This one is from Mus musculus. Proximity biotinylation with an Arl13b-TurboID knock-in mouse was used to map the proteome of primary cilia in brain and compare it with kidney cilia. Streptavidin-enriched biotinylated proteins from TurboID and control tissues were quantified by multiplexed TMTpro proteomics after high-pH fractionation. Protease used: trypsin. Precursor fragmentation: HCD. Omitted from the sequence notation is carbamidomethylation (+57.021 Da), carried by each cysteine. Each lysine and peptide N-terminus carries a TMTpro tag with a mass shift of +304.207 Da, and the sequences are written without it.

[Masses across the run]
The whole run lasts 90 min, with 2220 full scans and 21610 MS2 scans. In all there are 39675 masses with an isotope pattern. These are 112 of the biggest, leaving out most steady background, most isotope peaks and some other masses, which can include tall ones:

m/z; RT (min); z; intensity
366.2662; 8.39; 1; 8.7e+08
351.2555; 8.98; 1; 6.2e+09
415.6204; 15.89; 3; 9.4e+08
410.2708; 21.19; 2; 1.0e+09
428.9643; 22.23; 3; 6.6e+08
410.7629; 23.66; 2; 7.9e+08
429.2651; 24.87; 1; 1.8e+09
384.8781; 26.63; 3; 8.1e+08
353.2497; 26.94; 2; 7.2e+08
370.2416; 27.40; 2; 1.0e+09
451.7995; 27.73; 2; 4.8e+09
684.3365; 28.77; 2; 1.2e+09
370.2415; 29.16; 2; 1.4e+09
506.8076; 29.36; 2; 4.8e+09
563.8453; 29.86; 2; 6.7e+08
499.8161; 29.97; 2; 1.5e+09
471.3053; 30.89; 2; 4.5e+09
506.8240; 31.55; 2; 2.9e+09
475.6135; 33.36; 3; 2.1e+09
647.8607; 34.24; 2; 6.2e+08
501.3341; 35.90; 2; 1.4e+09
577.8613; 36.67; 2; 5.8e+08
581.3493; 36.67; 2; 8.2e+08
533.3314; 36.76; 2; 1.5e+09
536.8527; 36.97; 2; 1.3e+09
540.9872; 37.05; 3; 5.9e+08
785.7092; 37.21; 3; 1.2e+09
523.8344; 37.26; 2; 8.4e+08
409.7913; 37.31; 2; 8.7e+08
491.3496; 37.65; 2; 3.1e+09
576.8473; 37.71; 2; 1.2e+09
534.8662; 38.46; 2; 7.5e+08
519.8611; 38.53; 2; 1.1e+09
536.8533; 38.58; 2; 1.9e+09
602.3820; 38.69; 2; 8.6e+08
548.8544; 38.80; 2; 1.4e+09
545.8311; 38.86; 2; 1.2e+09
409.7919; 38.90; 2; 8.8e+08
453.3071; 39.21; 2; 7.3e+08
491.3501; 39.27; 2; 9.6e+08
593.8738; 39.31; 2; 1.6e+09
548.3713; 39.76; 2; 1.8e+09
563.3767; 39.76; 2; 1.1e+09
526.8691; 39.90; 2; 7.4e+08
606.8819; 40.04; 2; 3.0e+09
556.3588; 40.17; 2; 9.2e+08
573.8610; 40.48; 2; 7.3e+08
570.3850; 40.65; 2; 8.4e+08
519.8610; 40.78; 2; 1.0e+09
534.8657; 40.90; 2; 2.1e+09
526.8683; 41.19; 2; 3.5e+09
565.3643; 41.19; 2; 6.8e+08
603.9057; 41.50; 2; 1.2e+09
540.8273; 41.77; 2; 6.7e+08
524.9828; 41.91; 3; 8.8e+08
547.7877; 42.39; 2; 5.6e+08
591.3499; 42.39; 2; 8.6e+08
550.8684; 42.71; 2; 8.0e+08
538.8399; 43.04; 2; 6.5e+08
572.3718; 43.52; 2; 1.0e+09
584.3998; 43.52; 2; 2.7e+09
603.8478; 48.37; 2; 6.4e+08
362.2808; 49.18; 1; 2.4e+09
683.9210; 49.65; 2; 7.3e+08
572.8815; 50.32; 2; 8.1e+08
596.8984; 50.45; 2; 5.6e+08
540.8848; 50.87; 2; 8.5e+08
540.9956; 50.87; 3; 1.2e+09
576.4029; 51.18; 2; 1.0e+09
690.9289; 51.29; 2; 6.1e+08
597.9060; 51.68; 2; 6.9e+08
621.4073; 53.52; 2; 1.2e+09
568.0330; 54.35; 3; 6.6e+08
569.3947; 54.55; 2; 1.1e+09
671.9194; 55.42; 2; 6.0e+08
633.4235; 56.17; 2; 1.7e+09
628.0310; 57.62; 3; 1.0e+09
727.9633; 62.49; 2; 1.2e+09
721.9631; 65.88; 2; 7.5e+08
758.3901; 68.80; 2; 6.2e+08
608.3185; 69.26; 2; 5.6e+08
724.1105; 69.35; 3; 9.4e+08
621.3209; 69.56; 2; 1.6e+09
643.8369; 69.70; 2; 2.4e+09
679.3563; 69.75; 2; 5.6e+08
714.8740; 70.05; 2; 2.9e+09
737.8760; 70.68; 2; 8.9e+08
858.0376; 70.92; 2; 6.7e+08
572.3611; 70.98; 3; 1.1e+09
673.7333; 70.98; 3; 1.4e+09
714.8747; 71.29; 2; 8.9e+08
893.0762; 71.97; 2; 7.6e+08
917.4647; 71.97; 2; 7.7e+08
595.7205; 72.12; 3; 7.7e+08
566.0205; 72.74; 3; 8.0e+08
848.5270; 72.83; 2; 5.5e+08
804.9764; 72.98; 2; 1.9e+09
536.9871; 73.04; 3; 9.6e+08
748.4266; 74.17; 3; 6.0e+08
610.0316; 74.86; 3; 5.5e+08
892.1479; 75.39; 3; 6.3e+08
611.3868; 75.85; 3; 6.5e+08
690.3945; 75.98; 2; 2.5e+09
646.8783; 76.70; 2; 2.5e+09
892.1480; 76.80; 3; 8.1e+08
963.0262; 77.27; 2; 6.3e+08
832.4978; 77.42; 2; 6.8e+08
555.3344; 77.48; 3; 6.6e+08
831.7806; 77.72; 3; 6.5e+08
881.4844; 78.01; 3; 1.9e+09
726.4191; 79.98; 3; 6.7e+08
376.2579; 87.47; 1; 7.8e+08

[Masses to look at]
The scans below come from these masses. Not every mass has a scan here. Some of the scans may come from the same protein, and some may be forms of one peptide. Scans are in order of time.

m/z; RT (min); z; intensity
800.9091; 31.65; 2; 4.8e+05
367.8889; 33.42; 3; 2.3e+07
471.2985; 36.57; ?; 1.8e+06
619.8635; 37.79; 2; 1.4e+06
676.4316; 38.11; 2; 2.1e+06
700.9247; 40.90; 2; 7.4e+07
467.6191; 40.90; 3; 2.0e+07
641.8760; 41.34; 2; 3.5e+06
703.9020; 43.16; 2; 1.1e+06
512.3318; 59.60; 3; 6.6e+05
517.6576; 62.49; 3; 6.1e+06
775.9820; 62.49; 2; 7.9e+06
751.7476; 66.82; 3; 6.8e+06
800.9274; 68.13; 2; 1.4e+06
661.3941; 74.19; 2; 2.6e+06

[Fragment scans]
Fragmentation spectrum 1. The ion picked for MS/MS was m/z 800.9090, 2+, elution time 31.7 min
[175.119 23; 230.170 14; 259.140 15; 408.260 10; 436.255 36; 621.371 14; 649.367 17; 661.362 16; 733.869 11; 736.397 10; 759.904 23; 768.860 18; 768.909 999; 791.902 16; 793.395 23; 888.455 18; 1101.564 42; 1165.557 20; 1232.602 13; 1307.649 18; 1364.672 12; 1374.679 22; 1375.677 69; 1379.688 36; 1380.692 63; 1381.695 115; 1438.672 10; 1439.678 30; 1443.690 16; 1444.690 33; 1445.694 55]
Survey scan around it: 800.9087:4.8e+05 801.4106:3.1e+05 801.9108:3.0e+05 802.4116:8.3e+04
Match: MGGVSGM[Oxidation]AGLGSTR (0.90)
Matched peaks: [(175.119, "y1"), (259.140, "y2-NH3"), (408.260, "a1"), (436.255, "b1"), (621.371, "a4"), (649.367, "b4"), (661.362, "y7"), (736.397, "b5"), (768.909, "parent-CH4SO++"), (791.902, "parent-H2O++"), (888.455, "y10-CH4SO"), (1101.564, "y13-CH4SO"), (1165.557, "y13"), (1307.649, "b12-H2O")]

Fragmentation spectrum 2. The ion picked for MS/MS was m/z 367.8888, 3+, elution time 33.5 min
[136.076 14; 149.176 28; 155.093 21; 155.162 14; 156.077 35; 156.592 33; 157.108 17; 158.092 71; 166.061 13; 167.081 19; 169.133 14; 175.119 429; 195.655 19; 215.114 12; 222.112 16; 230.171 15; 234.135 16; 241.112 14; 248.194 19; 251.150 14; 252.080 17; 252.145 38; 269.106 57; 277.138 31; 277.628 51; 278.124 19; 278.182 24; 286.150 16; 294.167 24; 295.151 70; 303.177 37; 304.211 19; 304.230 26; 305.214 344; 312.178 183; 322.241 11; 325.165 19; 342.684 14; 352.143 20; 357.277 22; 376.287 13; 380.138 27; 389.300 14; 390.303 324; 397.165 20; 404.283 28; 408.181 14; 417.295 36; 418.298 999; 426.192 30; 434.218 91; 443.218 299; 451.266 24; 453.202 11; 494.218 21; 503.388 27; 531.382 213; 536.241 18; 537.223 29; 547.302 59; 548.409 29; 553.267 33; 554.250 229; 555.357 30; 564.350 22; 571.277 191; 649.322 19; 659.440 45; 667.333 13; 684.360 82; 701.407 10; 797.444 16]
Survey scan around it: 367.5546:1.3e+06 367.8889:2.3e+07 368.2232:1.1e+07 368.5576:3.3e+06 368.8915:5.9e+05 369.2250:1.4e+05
Match: IHLMAGR (0.90)
Matched peaks: [(157.108, "y1-H2O"), (158.092, "y1-NH3"), (175.119, "y1"), (215.114, "y2-NH3"), (251.150, "internal-HL"), (278.182, "b2++"), (286.150, "y3-NH3"), (303.177, "y3"), (305.214, "intact tag"), (342.684, "y6++"), (390.303, "a1"), (418.298, "b1"), (434.218, "y4"), (547.302, "y5"), (555.357, "b2"), (667.333, "y6-NH3"), (684.360, "y6")]

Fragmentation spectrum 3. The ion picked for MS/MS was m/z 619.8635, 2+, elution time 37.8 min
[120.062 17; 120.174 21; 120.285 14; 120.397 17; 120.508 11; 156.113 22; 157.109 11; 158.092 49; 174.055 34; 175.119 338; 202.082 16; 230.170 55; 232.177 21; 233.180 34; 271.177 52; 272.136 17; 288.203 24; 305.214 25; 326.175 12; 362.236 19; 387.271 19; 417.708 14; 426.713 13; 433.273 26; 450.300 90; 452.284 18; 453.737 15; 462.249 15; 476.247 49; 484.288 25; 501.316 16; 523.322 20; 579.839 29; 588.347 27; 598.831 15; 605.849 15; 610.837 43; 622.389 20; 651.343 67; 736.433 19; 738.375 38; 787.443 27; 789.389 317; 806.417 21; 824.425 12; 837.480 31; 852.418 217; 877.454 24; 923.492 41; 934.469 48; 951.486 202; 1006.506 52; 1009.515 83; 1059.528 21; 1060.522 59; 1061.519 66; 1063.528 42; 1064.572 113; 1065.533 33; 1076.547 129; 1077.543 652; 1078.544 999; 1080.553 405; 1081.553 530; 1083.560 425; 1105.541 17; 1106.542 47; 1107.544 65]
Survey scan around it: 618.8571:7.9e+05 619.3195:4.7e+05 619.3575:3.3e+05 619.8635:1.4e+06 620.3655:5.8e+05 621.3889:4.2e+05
Match: FAVNTINR (0.90)
Matched peaks: [(157.109, "y1-H2O"), (158.092, "y1-NH3"), (175.119, "y1"), (272.136, "y2-NH3"), (305.214, "intact tag"), (452.284, "b1"), (523.322, "b2"), (622.389, "b3"), (736.433, "b4"), (787.443, "y7"), (837.480, "b5")]

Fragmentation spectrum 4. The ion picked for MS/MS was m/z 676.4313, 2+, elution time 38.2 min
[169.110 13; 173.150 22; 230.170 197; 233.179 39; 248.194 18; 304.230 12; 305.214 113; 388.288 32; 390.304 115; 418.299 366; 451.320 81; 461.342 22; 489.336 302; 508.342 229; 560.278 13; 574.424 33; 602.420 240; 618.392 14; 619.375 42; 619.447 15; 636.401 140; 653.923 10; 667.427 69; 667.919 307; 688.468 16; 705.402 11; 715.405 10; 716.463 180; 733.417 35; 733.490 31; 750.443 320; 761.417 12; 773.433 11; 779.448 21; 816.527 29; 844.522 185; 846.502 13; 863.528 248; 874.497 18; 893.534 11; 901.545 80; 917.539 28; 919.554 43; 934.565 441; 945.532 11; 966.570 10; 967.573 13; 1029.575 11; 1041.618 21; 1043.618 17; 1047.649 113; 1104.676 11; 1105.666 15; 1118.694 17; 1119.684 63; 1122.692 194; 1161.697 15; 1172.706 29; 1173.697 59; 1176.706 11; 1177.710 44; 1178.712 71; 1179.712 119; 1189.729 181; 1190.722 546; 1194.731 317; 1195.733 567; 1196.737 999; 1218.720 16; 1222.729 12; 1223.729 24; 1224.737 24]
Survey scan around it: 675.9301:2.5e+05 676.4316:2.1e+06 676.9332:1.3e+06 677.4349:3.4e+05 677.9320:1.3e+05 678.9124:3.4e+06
Match: LALNQGK (0.99)
Matched peaks: [(305.214, "intact tag"), (390.304, "a1"), (418.299, "b1"), (451.320, "y1"), (461.342, "a2"), (489.336, "b2"), (508.342, "y2"), (574.424, "a3"), (602.420, "b3"), (618.392, "y3-H2O"), (619.375, "y3-NH3"), (636.401, "y3"), (667.427, "parent-H2O++"), (667.919, "parent-NH3++"), (688.468, "a4"), (716.463, "b4"), (733.417, "y4-NH3"), (750.443, "y4"), (816.527, "a5"), (844.522, "b5"), (846.502, "y5-NH3"), (863.528, "y5"), (901.545, "b6"), (917.539, "y6-NH3"), (934.565, "y6")]

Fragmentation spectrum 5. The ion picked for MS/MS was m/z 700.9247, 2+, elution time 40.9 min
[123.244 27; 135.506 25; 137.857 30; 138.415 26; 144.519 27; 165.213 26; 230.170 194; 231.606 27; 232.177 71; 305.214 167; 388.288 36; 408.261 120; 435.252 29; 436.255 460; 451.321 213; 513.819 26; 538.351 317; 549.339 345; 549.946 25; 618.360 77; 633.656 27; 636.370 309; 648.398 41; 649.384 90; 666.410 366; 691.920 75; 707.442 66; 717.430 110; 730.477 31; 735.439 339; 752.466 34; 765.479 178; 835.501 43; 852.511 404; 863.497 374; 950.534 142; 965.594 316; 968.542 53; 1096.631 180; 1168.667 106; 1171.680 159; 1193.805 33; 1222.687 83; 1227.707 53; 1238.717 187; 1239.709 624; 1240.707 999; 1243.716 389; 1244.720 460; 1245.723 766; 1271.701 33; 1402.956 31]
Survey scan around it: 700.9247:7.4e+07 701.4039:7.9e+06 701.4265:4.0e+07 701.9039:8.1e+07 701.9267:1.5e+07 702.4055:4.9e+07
Match: MLSVQSK (0.99)
Matched peaks: [(305.214, "intact tag"), (408.261, "a1"), (436.255, "b1"), (451.321, "y1"), (538.351, "y2"), (549.339, "b2"), (618.360, "b3-H2O"), (636.370, "b3"), (648.398, "y3-H2O"), (649.384, "y3-NH3"), (666.410, "y3"), (691.920, "parent-H2O++"), (707.442, "a4"), (717.430, "b4-H2O"), (735.439, "b4"), (765.479, "y4"), (835.501, "a5"), (852.511, "y5"), (863.497, "b5"), (950.534, "b6"), (965.594, "y6")]

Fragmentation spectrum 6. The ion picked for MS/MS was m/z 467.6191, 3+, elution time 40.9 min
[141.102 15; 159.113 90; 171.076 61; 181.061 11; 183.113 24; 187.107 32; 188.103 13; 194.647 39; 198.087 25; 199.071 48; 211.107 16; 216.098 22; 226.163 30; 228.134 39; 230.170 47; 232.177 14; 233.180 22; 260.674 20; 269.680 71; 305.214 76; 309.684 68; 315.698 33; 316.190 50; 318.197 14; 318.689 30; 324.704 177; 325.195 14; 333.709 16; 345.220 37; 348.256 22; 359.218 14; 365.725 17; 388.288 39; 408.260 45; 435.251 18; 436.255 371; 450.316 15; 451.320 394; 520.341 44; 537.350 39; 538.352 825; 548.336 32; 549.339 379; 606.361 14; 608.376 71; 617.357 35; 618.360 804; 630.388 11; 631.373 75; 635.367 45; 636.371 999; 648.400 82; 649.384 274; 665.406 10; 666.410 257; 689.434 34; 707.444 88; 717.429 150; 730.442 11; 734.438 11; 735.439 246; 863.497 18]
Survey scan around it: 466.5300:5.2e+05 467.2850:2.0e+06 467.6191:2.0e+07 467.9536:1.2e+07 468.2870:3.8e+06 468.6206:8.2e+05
The same neutral mass as scan 5, at another charge and at about the same time. Recurring here: that scan's b1, b2, b3, b4, b5, y1, y2 and y3.
Match: MLSVQSK (0.98)
Matched peaks: [(159.113, "internal-SV-CO"), (187.107, "internal-SV"), (188.103, "internal-QS-CO"), (198.087, "internal-QS-H2O"), (216.098, "internal-QS"), (226.163, "y1++"), (228.134, "internal-VQ"), (260.674, "y2-H2O++"), (269.680, "y2++"), (305.214, "intact tag"), (324.704, "y3-H2O++"), (325.195, "y3-NH3++"), (333.709, "y3++"), (408.260, "a1"), (436.255, "b1"), (451.320, "y1"), (520.341, "y2-H2O"), (538.352, "y2"), (549.339, "b2"), (608.376, "a3"), (618.360, "b3-H2O"), (636.371, "b3"), (648.400, "y3-H2O"), (649.384, "y3-NH3"), (666.410, "y3"), (707.444, "a4"), (717.429, "b4-H2O"), (735.439, "b4"), (863.497, "b5")]

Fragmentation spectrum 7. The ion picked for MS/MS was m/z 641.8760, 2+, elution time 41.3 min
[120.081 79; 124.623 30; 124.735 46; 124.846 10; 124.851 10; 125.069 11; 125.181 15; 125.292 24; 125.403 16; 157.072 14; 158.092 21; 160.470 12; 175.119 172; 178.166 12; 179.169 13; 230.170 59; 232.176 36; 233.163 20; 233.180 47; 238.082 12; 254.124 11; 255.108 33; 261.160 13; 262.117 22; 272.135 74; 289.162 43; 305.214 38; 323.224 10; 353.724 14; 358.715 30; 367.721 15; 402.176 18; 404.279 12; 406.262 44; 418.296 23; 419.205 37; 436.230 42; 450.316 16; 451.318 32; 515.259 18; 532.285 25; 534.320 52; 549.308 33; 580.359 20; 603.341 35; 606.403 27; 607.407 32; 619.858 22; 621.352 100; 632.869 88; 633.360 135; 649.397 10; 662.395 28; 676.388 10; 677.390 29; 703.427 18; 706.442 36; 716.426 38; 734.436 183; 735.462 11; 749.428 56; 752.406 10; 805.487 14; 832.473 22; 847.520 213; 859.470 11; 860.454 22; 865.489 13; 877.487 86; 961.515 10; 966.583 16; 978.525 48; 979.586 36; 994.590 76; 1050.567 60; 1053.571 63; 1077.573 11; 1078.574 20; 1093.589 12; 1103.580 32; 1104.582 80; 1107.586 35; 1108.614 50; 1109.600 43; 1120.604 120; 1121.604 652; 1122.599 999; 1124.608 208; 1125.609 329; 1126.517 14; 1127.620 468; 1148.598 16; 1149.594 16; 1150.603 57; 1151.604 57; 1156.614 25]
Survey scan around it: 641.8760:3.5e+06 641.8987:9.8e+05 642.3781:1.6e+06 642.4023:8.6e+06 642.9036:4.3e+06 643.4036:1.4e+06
Match: TQSILFNR (0.99)
Matched peaks: [(120.081, "immonium F"), (158.092, "y1-NH3"), (175.119, "y1"), (272.135, "y2-NH3"), (289.162, "y2"), (305.214, "intact tag"), (406.262, "b1"), (419.205, "y3-NH3"), (436.230, "y3"), (532.285, "y4-NH3"), (534.320, "b2"), (549.308, "y4"), (603.341, "b3-H2O"), (621.352, "b3"), (632.869, "parent-H2O++"), (633.360, "parent-NH3++"), (662.395, "y5"), (706.442, "a4"), (716.426, "b4-H2O"), (734.436, "b4"), (749.428, "y6"), (847.520, "b5"), (859.470, "y7-H2O"), (860.454, "y7-NH3"), (877.487, "y7"), (994.590, "b6")]

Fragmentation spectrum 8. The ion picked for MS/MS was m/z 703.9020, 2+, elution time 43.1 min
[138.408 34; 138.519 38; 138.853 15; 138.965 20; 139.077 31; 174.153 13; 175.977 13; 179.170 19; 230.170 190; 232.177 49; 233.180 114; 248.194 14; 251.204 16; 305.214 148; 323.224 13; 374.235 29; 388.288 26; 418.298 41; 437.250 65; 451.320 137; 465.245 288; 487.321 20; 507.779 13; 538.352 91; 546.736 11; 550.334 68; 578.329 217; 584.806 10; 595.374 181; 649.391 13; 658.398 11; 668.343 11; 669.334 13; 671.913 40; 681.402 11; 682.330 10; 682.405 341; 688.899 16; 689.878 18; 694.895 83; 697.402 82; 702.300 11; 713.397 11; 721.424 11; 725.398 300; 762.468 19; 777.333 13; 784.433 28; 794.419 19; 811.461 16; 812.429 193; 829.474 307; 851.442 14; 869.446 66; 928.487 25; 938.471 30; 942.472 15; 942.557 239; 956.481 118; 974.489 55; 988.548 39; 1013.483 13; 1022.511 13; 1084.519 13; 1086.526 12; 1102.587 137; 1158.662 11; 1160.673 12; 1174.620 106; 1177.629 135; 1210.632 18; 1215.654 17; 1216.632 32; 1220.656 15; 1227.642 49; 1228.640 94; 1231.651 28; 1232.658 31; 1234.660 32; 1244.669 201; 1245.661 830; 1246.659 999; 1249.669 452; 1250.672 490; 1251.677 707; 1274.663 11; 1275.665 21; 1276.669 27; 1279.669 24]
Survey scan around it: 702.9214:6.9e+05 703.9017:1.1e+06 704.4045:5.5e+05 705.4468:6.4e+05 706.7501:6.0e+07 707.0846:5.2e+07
Match: CLFSGSK (0.99)
Matched peaks: [(305.214, "intact tag"), (437.250, "a1"), (451.320, "y1"), (465.245, "b1"), (538.352, "y2"), (550.334, "a2"), (578.329, "b2"), (595.374, "y3"), (682.405, "y4"), (694.895, "parent-H2O++"), (697.402, "a3"), (725.398, "b3"), (784.433, "a4"), (794.419, "b4-H2O"), (811.461, "y5-H2O"), (812.429, "b4"), (829.474, "y5"), (851.442, "b5-H2O"), (869.446, "b5"), (928.487, "a6"), (938.471, "b6-H2O"), (942.557, "y6"), (956.481, "b6")]

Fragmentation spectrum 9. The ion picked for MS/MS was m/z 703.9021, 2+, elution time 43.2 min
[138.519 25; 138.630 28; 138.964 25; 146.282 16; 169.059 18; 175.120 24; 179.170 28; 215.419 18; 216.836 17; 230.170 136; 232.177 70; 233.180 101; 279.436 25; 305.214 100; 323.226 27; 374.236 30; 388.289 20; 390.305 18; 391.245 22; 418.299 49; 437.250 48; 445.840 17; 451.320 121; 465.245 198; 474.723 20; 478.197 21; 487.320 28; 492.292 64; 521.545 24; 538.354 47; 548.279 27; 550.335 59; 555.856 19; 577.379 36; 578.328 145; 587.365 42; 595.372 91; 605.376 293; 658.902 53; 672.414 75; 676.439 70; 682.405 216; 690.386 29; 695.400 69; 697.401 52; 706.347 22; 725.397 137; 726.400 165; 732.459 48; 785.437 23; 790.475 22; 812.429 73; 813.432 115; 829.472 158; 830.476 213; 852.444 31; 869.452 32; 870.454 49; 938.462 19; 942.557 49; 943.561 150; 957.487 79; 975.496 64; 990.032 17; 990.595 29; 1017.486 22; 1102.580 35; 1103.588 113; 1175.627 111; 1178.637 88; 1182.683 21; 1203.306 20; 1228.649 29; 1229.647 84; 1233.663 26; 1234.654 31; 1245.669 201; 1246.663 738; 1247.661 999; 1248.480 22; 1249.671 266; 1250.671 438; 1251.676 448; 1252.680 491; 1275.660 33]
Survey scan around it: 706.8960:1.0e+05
Same precursor as scan 8 and at about the same time. Shared peaks include that scan's b4, b5, y1, y2, y3, y4, y5 and y6.
Match: CLFSGSK (0.99)
Matched peaks: [(305.214, "intact tag"), (437.250, "a1"), (451.320, "y1"), (465.245, "b1"), (538.354, "y2"), (550.335, "a2"), (578.328, "b2"), (595.372, "y3"), (682.405, "y4"), (697.401, "a3"), (725.397, "b3"), (812.429, "b4"), (829.472, "y5"), (869.452, "b5"), (942.557, "y6")]

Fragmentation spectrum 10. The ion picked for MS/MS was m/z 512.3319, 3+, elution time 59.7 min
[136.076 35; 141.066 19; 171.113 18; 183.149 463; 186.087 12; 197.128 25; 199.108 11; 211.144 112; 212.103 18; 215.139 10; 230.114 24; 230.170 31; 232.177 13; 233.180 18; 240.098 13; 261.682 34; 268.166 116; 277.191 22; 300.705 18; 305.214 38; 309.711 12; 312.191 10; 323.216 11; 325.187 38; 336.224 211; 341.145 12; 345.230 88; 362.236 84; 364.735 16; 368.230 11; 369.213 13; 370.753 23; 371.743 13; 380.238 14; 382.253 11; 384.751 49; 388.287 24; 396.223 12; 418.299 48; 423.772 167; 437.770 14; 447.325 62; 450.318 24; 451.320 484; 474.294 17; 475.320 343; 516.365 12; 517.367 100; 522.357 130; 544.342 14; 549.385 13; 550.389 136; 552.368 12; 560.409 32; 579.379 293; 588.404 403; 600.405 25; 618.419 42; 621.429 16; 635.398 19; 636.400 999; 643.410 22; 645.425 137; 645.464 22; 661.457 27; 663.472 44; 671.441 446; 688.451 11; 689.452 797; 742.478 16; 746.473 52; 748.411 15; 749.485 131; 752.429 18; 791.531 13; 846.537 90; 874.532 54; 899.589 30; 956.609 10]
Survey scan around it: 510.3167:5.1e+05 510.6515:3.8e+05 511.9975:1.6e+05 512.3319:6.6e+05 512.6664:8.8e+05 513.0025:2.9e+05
Match: GIITPIGGAK (0.99)
Matched peaks: [(171.113, "internal-IG"), (183.149, "internal-PI-CO"), (186.087, "internal-GGA"), (197.128, "internal-IT-H2O"), (199.108, "internal-TP"), (211.144, "internal-PI"), (215.139, "internal-IT"), (261.682, "y2++"), (268.166, "internal-PIG"), (305.214, "intact tag"), (312.191, "internal-ITP"), (325.187, "internal-PIGG"), (362.236, "b1"), (369.213, "internal-TPIG"), (396.223, "internal-PIGGA"), (423.772, "y6++"), (447.325, "a2"), (451.320, "y1"), (474.294, "y7++"), (475.320, "b2"), (522.357, "y2"), (560.409, "a3"), (579.379, "y3"), (588.404, "b3"), (636.400, "y4"), (661.457, "a4"), (671.441, "b4-H2O"), (689.452, "b4"), (749.485, "y5"), (846.537, "y6"), (899.589, "b6"), (956.609, "b7")]

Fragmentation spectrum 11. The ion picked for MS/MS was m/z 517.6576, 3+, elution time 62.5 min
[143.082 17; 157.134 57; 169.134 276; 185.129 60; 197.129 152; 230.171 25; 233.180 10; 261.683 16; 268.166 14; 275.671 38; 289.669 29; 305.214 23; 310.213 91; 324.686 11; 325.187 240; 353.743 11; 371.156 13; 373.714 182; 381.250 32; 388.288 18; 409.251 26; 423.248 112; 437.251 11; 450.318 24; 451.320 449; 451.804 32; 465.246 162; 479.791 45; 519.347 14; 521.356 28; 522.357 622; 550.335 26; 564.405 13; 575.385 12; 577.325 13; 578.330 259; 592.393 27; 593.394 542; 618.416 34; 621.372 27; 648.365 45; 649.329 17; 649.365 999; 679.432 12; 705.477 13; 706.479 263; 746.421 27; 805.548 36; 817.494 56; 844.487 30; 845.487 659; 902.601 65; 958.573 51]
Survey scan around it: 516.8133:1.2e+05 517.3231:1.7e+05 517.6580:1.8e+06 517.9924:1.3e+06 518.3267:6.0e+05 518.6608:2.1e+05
Match: CIAPVLAAK (0.99)
Matched peaks: [(143.082, "internal-AA"), (157.134, "internal-IA-CO"), (169.134, "internal-PV-CO"), (185.129, "internal-IA"), (197.129, "internal-PV"), (261.683, "y2++"), (268.166, "internal-APV"), (305.214, "intact tag"), (310.213, "internal-PVL"), (353.743, "y4++"), (381.250, "internal-IAPV"), (437.251, "a1"), (451.320, "y1"), (451.804, "y6++"), (465.246, "b1"), (522.357, "y2"), (550.335, "a2"), (575.385, "y3-H2O"), (578.330, "b2"), (593.394, "y3"), (621.372, "a3"), (649.365, "b3"), (706.479, "y4"), (746.421, "b4"), (805.548, "y5"), (817.494, "a5"), (845.487, "b5"), (902.601, "y6"), (958.573, "b6")]

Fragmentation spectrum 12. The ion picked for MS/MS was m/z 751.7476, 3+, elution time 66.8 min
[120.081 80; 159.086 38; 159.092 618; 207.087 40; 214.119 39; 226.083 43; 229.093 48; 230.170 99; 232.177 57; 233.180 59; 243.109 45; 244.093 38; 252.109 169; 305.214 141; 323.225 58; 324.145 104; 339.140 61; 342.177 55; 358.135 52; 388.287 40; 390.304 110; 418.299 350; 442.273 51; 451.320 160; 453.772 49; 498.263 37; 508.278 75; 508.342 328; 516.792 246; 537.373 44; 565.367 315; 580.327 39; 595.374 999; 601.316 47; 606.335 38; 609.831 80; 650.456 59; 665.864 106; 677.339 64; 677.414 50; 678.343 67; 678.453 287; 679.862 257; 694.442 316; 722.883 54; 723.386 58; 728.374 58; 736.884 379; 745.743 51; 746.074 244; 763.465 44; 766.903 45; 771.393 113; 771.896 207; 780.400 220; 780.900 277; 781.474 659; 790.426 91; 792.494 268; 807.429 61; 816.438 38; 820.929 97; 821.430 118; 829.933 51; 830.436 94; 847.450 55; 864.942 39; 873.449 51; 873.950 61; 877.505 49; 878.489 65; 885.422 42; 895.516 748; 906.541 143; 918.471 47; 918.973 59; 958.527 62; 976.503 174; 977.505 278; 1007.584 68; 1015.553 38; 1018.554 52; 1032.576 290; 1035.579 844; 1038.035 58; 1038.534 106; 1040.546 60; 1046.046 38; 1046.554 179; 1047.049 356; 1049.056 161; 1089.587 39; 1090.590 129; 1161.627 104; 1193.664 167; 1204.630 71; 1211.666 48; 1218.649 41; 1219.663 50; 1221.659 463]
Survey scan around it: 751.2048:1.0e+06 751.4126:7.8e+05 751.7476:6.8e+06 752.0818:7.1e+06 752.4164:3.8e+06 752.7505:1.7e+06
Match: IFINNEWHNSVSGK (0.99)
Matched peaks: [(120.081, "immonium F"), (159.092, "immonium W"), (226.083, "internal-NE-H2O"), (229.093, "internal-NN"), (244.093, "internal-NE"), (252.109, "internal-HN"), (305.214, "intact tag"), (324.145, "internal-WH"), (339.140, "internal-HNS"), (342.177, "internal-INN"), (358.135, "internal-NNE"), (390.304, "a1"), (418.299, "b1"), (451.320, "y1"), (508.278, "y7-NH3++"), (508.342, "y2"), (516.792, "y7++"), (537.373, "a2"), (565.367, "b2"), (595.374, "y3"), (601.316, "y8-NH3++"), (609.831, "y8++"), (650.456, "a3"), (677.414, "y4-NH3"), (678.453, "b3"), (679.862, "b8++"), (694.442, "y4"), (728.374, "b9-NH3++"), (736.884, "b9++"), (745.743, "parent-H2O+++"), (746.074, "parent-NH3+++"), (763.465, "y5-H2O"), (771.393, "b10-H2O++"), (771.896, "b10-H2O++ M+1"), (780.400, "b10++"), (780.900, "b10++ M+1"), (781.474, "y5"), (792.494, "b4"), (820.929, "b11-H2O++"), (821.430, "b11-H2O++ M+1"), (829.933, "b11++"), (830.436, "b11++ M+1"), (864.942, "b12-NH3++"), (873.449, "b12++"), (873.950, "b12++ M+1"), (877.505, "y6-H2O"), (878.489, "y6-NH3"), (895.516, "y6"), (906.541, "b5"), (918.471, "y13++"), (918.973, "y13++ M+1"), (1007.584, "a6"), (1015.553, "y7-NH3"), (1018.554, "b6-NH3"), (1032.576, "y7"), (1035.579, "b6"), (1193.664, "a7"), (1204.630, "b7-NH3"), (1218.649, "y8"), (1219.663, "y8 M+1"), (1221.659, "b7")]

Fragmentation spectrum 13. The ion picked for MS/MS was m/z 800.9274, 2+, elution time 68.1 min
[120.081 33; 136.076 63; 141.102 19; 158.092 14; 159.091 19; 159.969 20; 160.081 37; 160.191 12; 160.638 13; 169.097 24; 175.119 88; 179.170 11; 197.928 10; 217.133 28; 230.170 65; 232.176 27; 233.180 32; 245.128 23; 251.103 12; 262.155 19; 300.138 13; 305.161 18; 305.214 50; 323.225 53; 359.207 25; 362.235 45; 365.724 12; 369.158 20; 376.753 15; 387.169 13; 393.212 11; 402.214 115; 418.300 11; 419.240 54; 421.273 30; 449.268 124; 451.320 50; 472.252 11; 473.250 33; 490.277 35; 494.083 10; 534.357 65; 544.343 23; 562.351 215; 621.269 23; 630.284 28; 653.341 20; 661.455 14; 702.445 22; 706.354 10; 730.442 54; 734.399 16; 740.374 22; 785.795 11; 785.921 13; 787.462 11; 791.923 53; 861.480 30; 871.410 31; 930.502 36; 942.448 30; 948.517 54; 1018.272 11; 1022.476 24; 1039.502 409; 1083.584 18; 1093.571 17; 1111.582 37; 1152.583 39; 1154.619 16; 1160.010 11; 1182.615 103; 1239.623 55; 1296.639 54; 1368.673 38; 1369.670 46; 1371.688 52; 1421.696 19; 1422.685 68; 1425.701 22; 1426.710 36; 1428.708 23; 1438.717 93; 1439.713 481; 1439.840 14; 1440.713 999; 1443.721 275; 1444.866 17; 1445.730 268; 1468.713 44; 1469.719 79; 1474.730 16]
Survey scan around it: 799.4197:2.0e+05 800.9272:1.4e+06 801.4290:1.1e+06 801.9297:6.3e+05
Match: GSIPAMSYAPFR (0.99)
Matched peaks: [(120.081, "immonium F"), (136.076, "immonium Y"), (158.092, "y1-NH3"), (175.119, "y1"), (300.138, "internal-PAM"), (305.161, "y2-NH3"), (305.214, "intact tag"), (362.235, "b1"), (387.169, "internal-PAMS"), (402.214, "y3-NH3"), (419.240, "y3"), (421.273, "a2"), (449.268, "b2"), (473.250, "y4-NH3"), (490.277, "y4"), (534.357, "a3"), (544.343, "b3-H2O"), (562.351, "b3"), (621.269, "internal-PAMSYA"), (653.341, "y5"), (702.445, "a5"), (730.442, "b5"), (740.374, "y6"), (791.923, "parent-H2O++"), (861.480, "b6"), (871.410, "y7"), (930.502, "b7-H2O"), (942.448, "y8"), (948.517, "b7"), (1022.476, "y9-NH3"), (1039.502, "y9"), (1083.584, "a8"), (1093.571, "b8-H2O"), (1111.582, "b8"), (1152.583, "y10"), (1154.619, "a9"), (1182.615, "b9"), (1239.623, "y11")]

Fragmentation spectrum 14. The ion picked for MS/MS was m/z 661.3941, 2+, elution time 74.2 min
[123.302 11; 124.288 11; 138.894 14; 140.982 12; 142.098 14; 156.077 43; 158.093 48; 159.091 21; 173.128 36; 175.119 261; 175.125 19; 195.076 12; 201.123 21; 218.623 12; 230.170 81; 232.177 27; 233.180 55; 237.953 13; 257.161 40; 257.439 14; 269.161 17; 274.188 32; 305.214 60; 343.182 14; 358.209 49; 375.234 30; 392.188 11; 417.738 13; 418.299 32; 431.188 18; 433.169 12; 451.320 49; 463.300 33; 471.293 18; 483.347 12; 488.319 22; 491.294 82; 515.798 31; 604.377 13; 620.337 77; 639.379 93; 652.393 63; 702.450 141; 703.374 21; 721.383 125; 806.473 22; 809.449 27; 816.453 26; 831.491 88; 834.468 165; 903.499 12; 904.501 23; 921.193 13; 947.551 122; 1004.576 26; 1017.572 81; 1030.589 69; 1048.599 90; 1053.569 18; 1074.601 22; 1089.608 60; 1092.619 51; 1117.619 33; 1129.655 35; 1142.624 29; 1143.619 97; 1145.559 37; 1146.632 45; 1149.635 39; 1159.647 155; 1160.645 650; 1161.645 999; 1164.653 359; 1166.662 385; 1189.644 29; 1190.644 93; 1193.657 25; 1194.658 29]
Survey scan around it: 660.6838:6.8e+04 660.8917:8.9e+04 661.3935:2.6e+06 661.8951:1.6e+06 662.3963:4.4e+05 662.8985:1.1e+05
Match: WETLLTVR (0.99)
Matched peaks: [(158.093, "y1-NH3"), (159.091, "immonium W"), (175.119, "y1"), (257.161, "y2-NH3"), (274.188, "y2"), (305.214, "intact tag"), (358.209, "y3-NH3"), (375.234, "y3"), (463.300, "a1"), (471.293, "y4-NH3"), (488.319, "y4"), (491.294, "b1"), (620.337, "b2"), (652.393, "parent-H2O++"), (702.450, "y6"), (703.374, "b3-H2O"), (721.383, "b3"), (806.473, "a4"), (816.453, "b4-H2O"), (831.491, "y7"), (834.468, "b4"), (947.551, "b5"), (1030.589, "b6-H2O"), (1048.599, "b6"), (1129.655, "b7-H2O")]

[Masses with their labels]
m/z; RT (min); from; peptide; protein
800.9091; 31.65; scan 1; MGGVSGM[Oxidation]AGLGSTR; Med4
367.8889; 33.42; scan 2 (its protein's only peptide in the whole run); IHLMAGR; Hyi (rests on one peptide)
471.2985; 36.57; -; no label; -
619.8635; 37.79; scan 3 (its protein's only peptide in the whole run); FAVNTINR; Grik2 (rests on one peptide)
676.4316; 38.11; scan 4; LALNQGK; Med4
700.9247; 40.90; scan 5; MLSVQSK; Tubb4a
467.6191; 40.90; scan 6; MLSVQSK; Tubb4a
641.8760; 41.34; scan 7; TQSILFNR; Dnajc13
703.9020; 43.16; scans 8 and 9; CLFSGSK; Vps8
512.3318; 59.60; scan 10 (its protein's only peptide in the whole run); GIITPIGGAK; Kif21b (rests on one peptide)
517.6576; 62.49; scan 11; CIAPVLAAK; Gatd3
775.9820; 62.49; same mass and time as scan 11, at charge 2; CIAPVLAAK; Gatd3
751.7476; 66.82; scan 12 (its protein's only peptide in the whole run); IFINNEWHNSVSGK; Aldh1a1 (rests on one peptide)
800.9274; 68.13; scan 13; GSIPAMSYAPFR; Syngap1
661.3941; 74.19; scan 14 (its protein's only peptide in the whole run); WETLLTVR; Gramd1b (rests on one peptide)

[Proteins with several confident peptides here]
- Scans 1 and 4: 2 peptides of Mediator of RNA polymerase II transcription subunit 4 (Med4, Q9CQA5). These scans cover residues 14-27 and 82-88 of its 270 residues.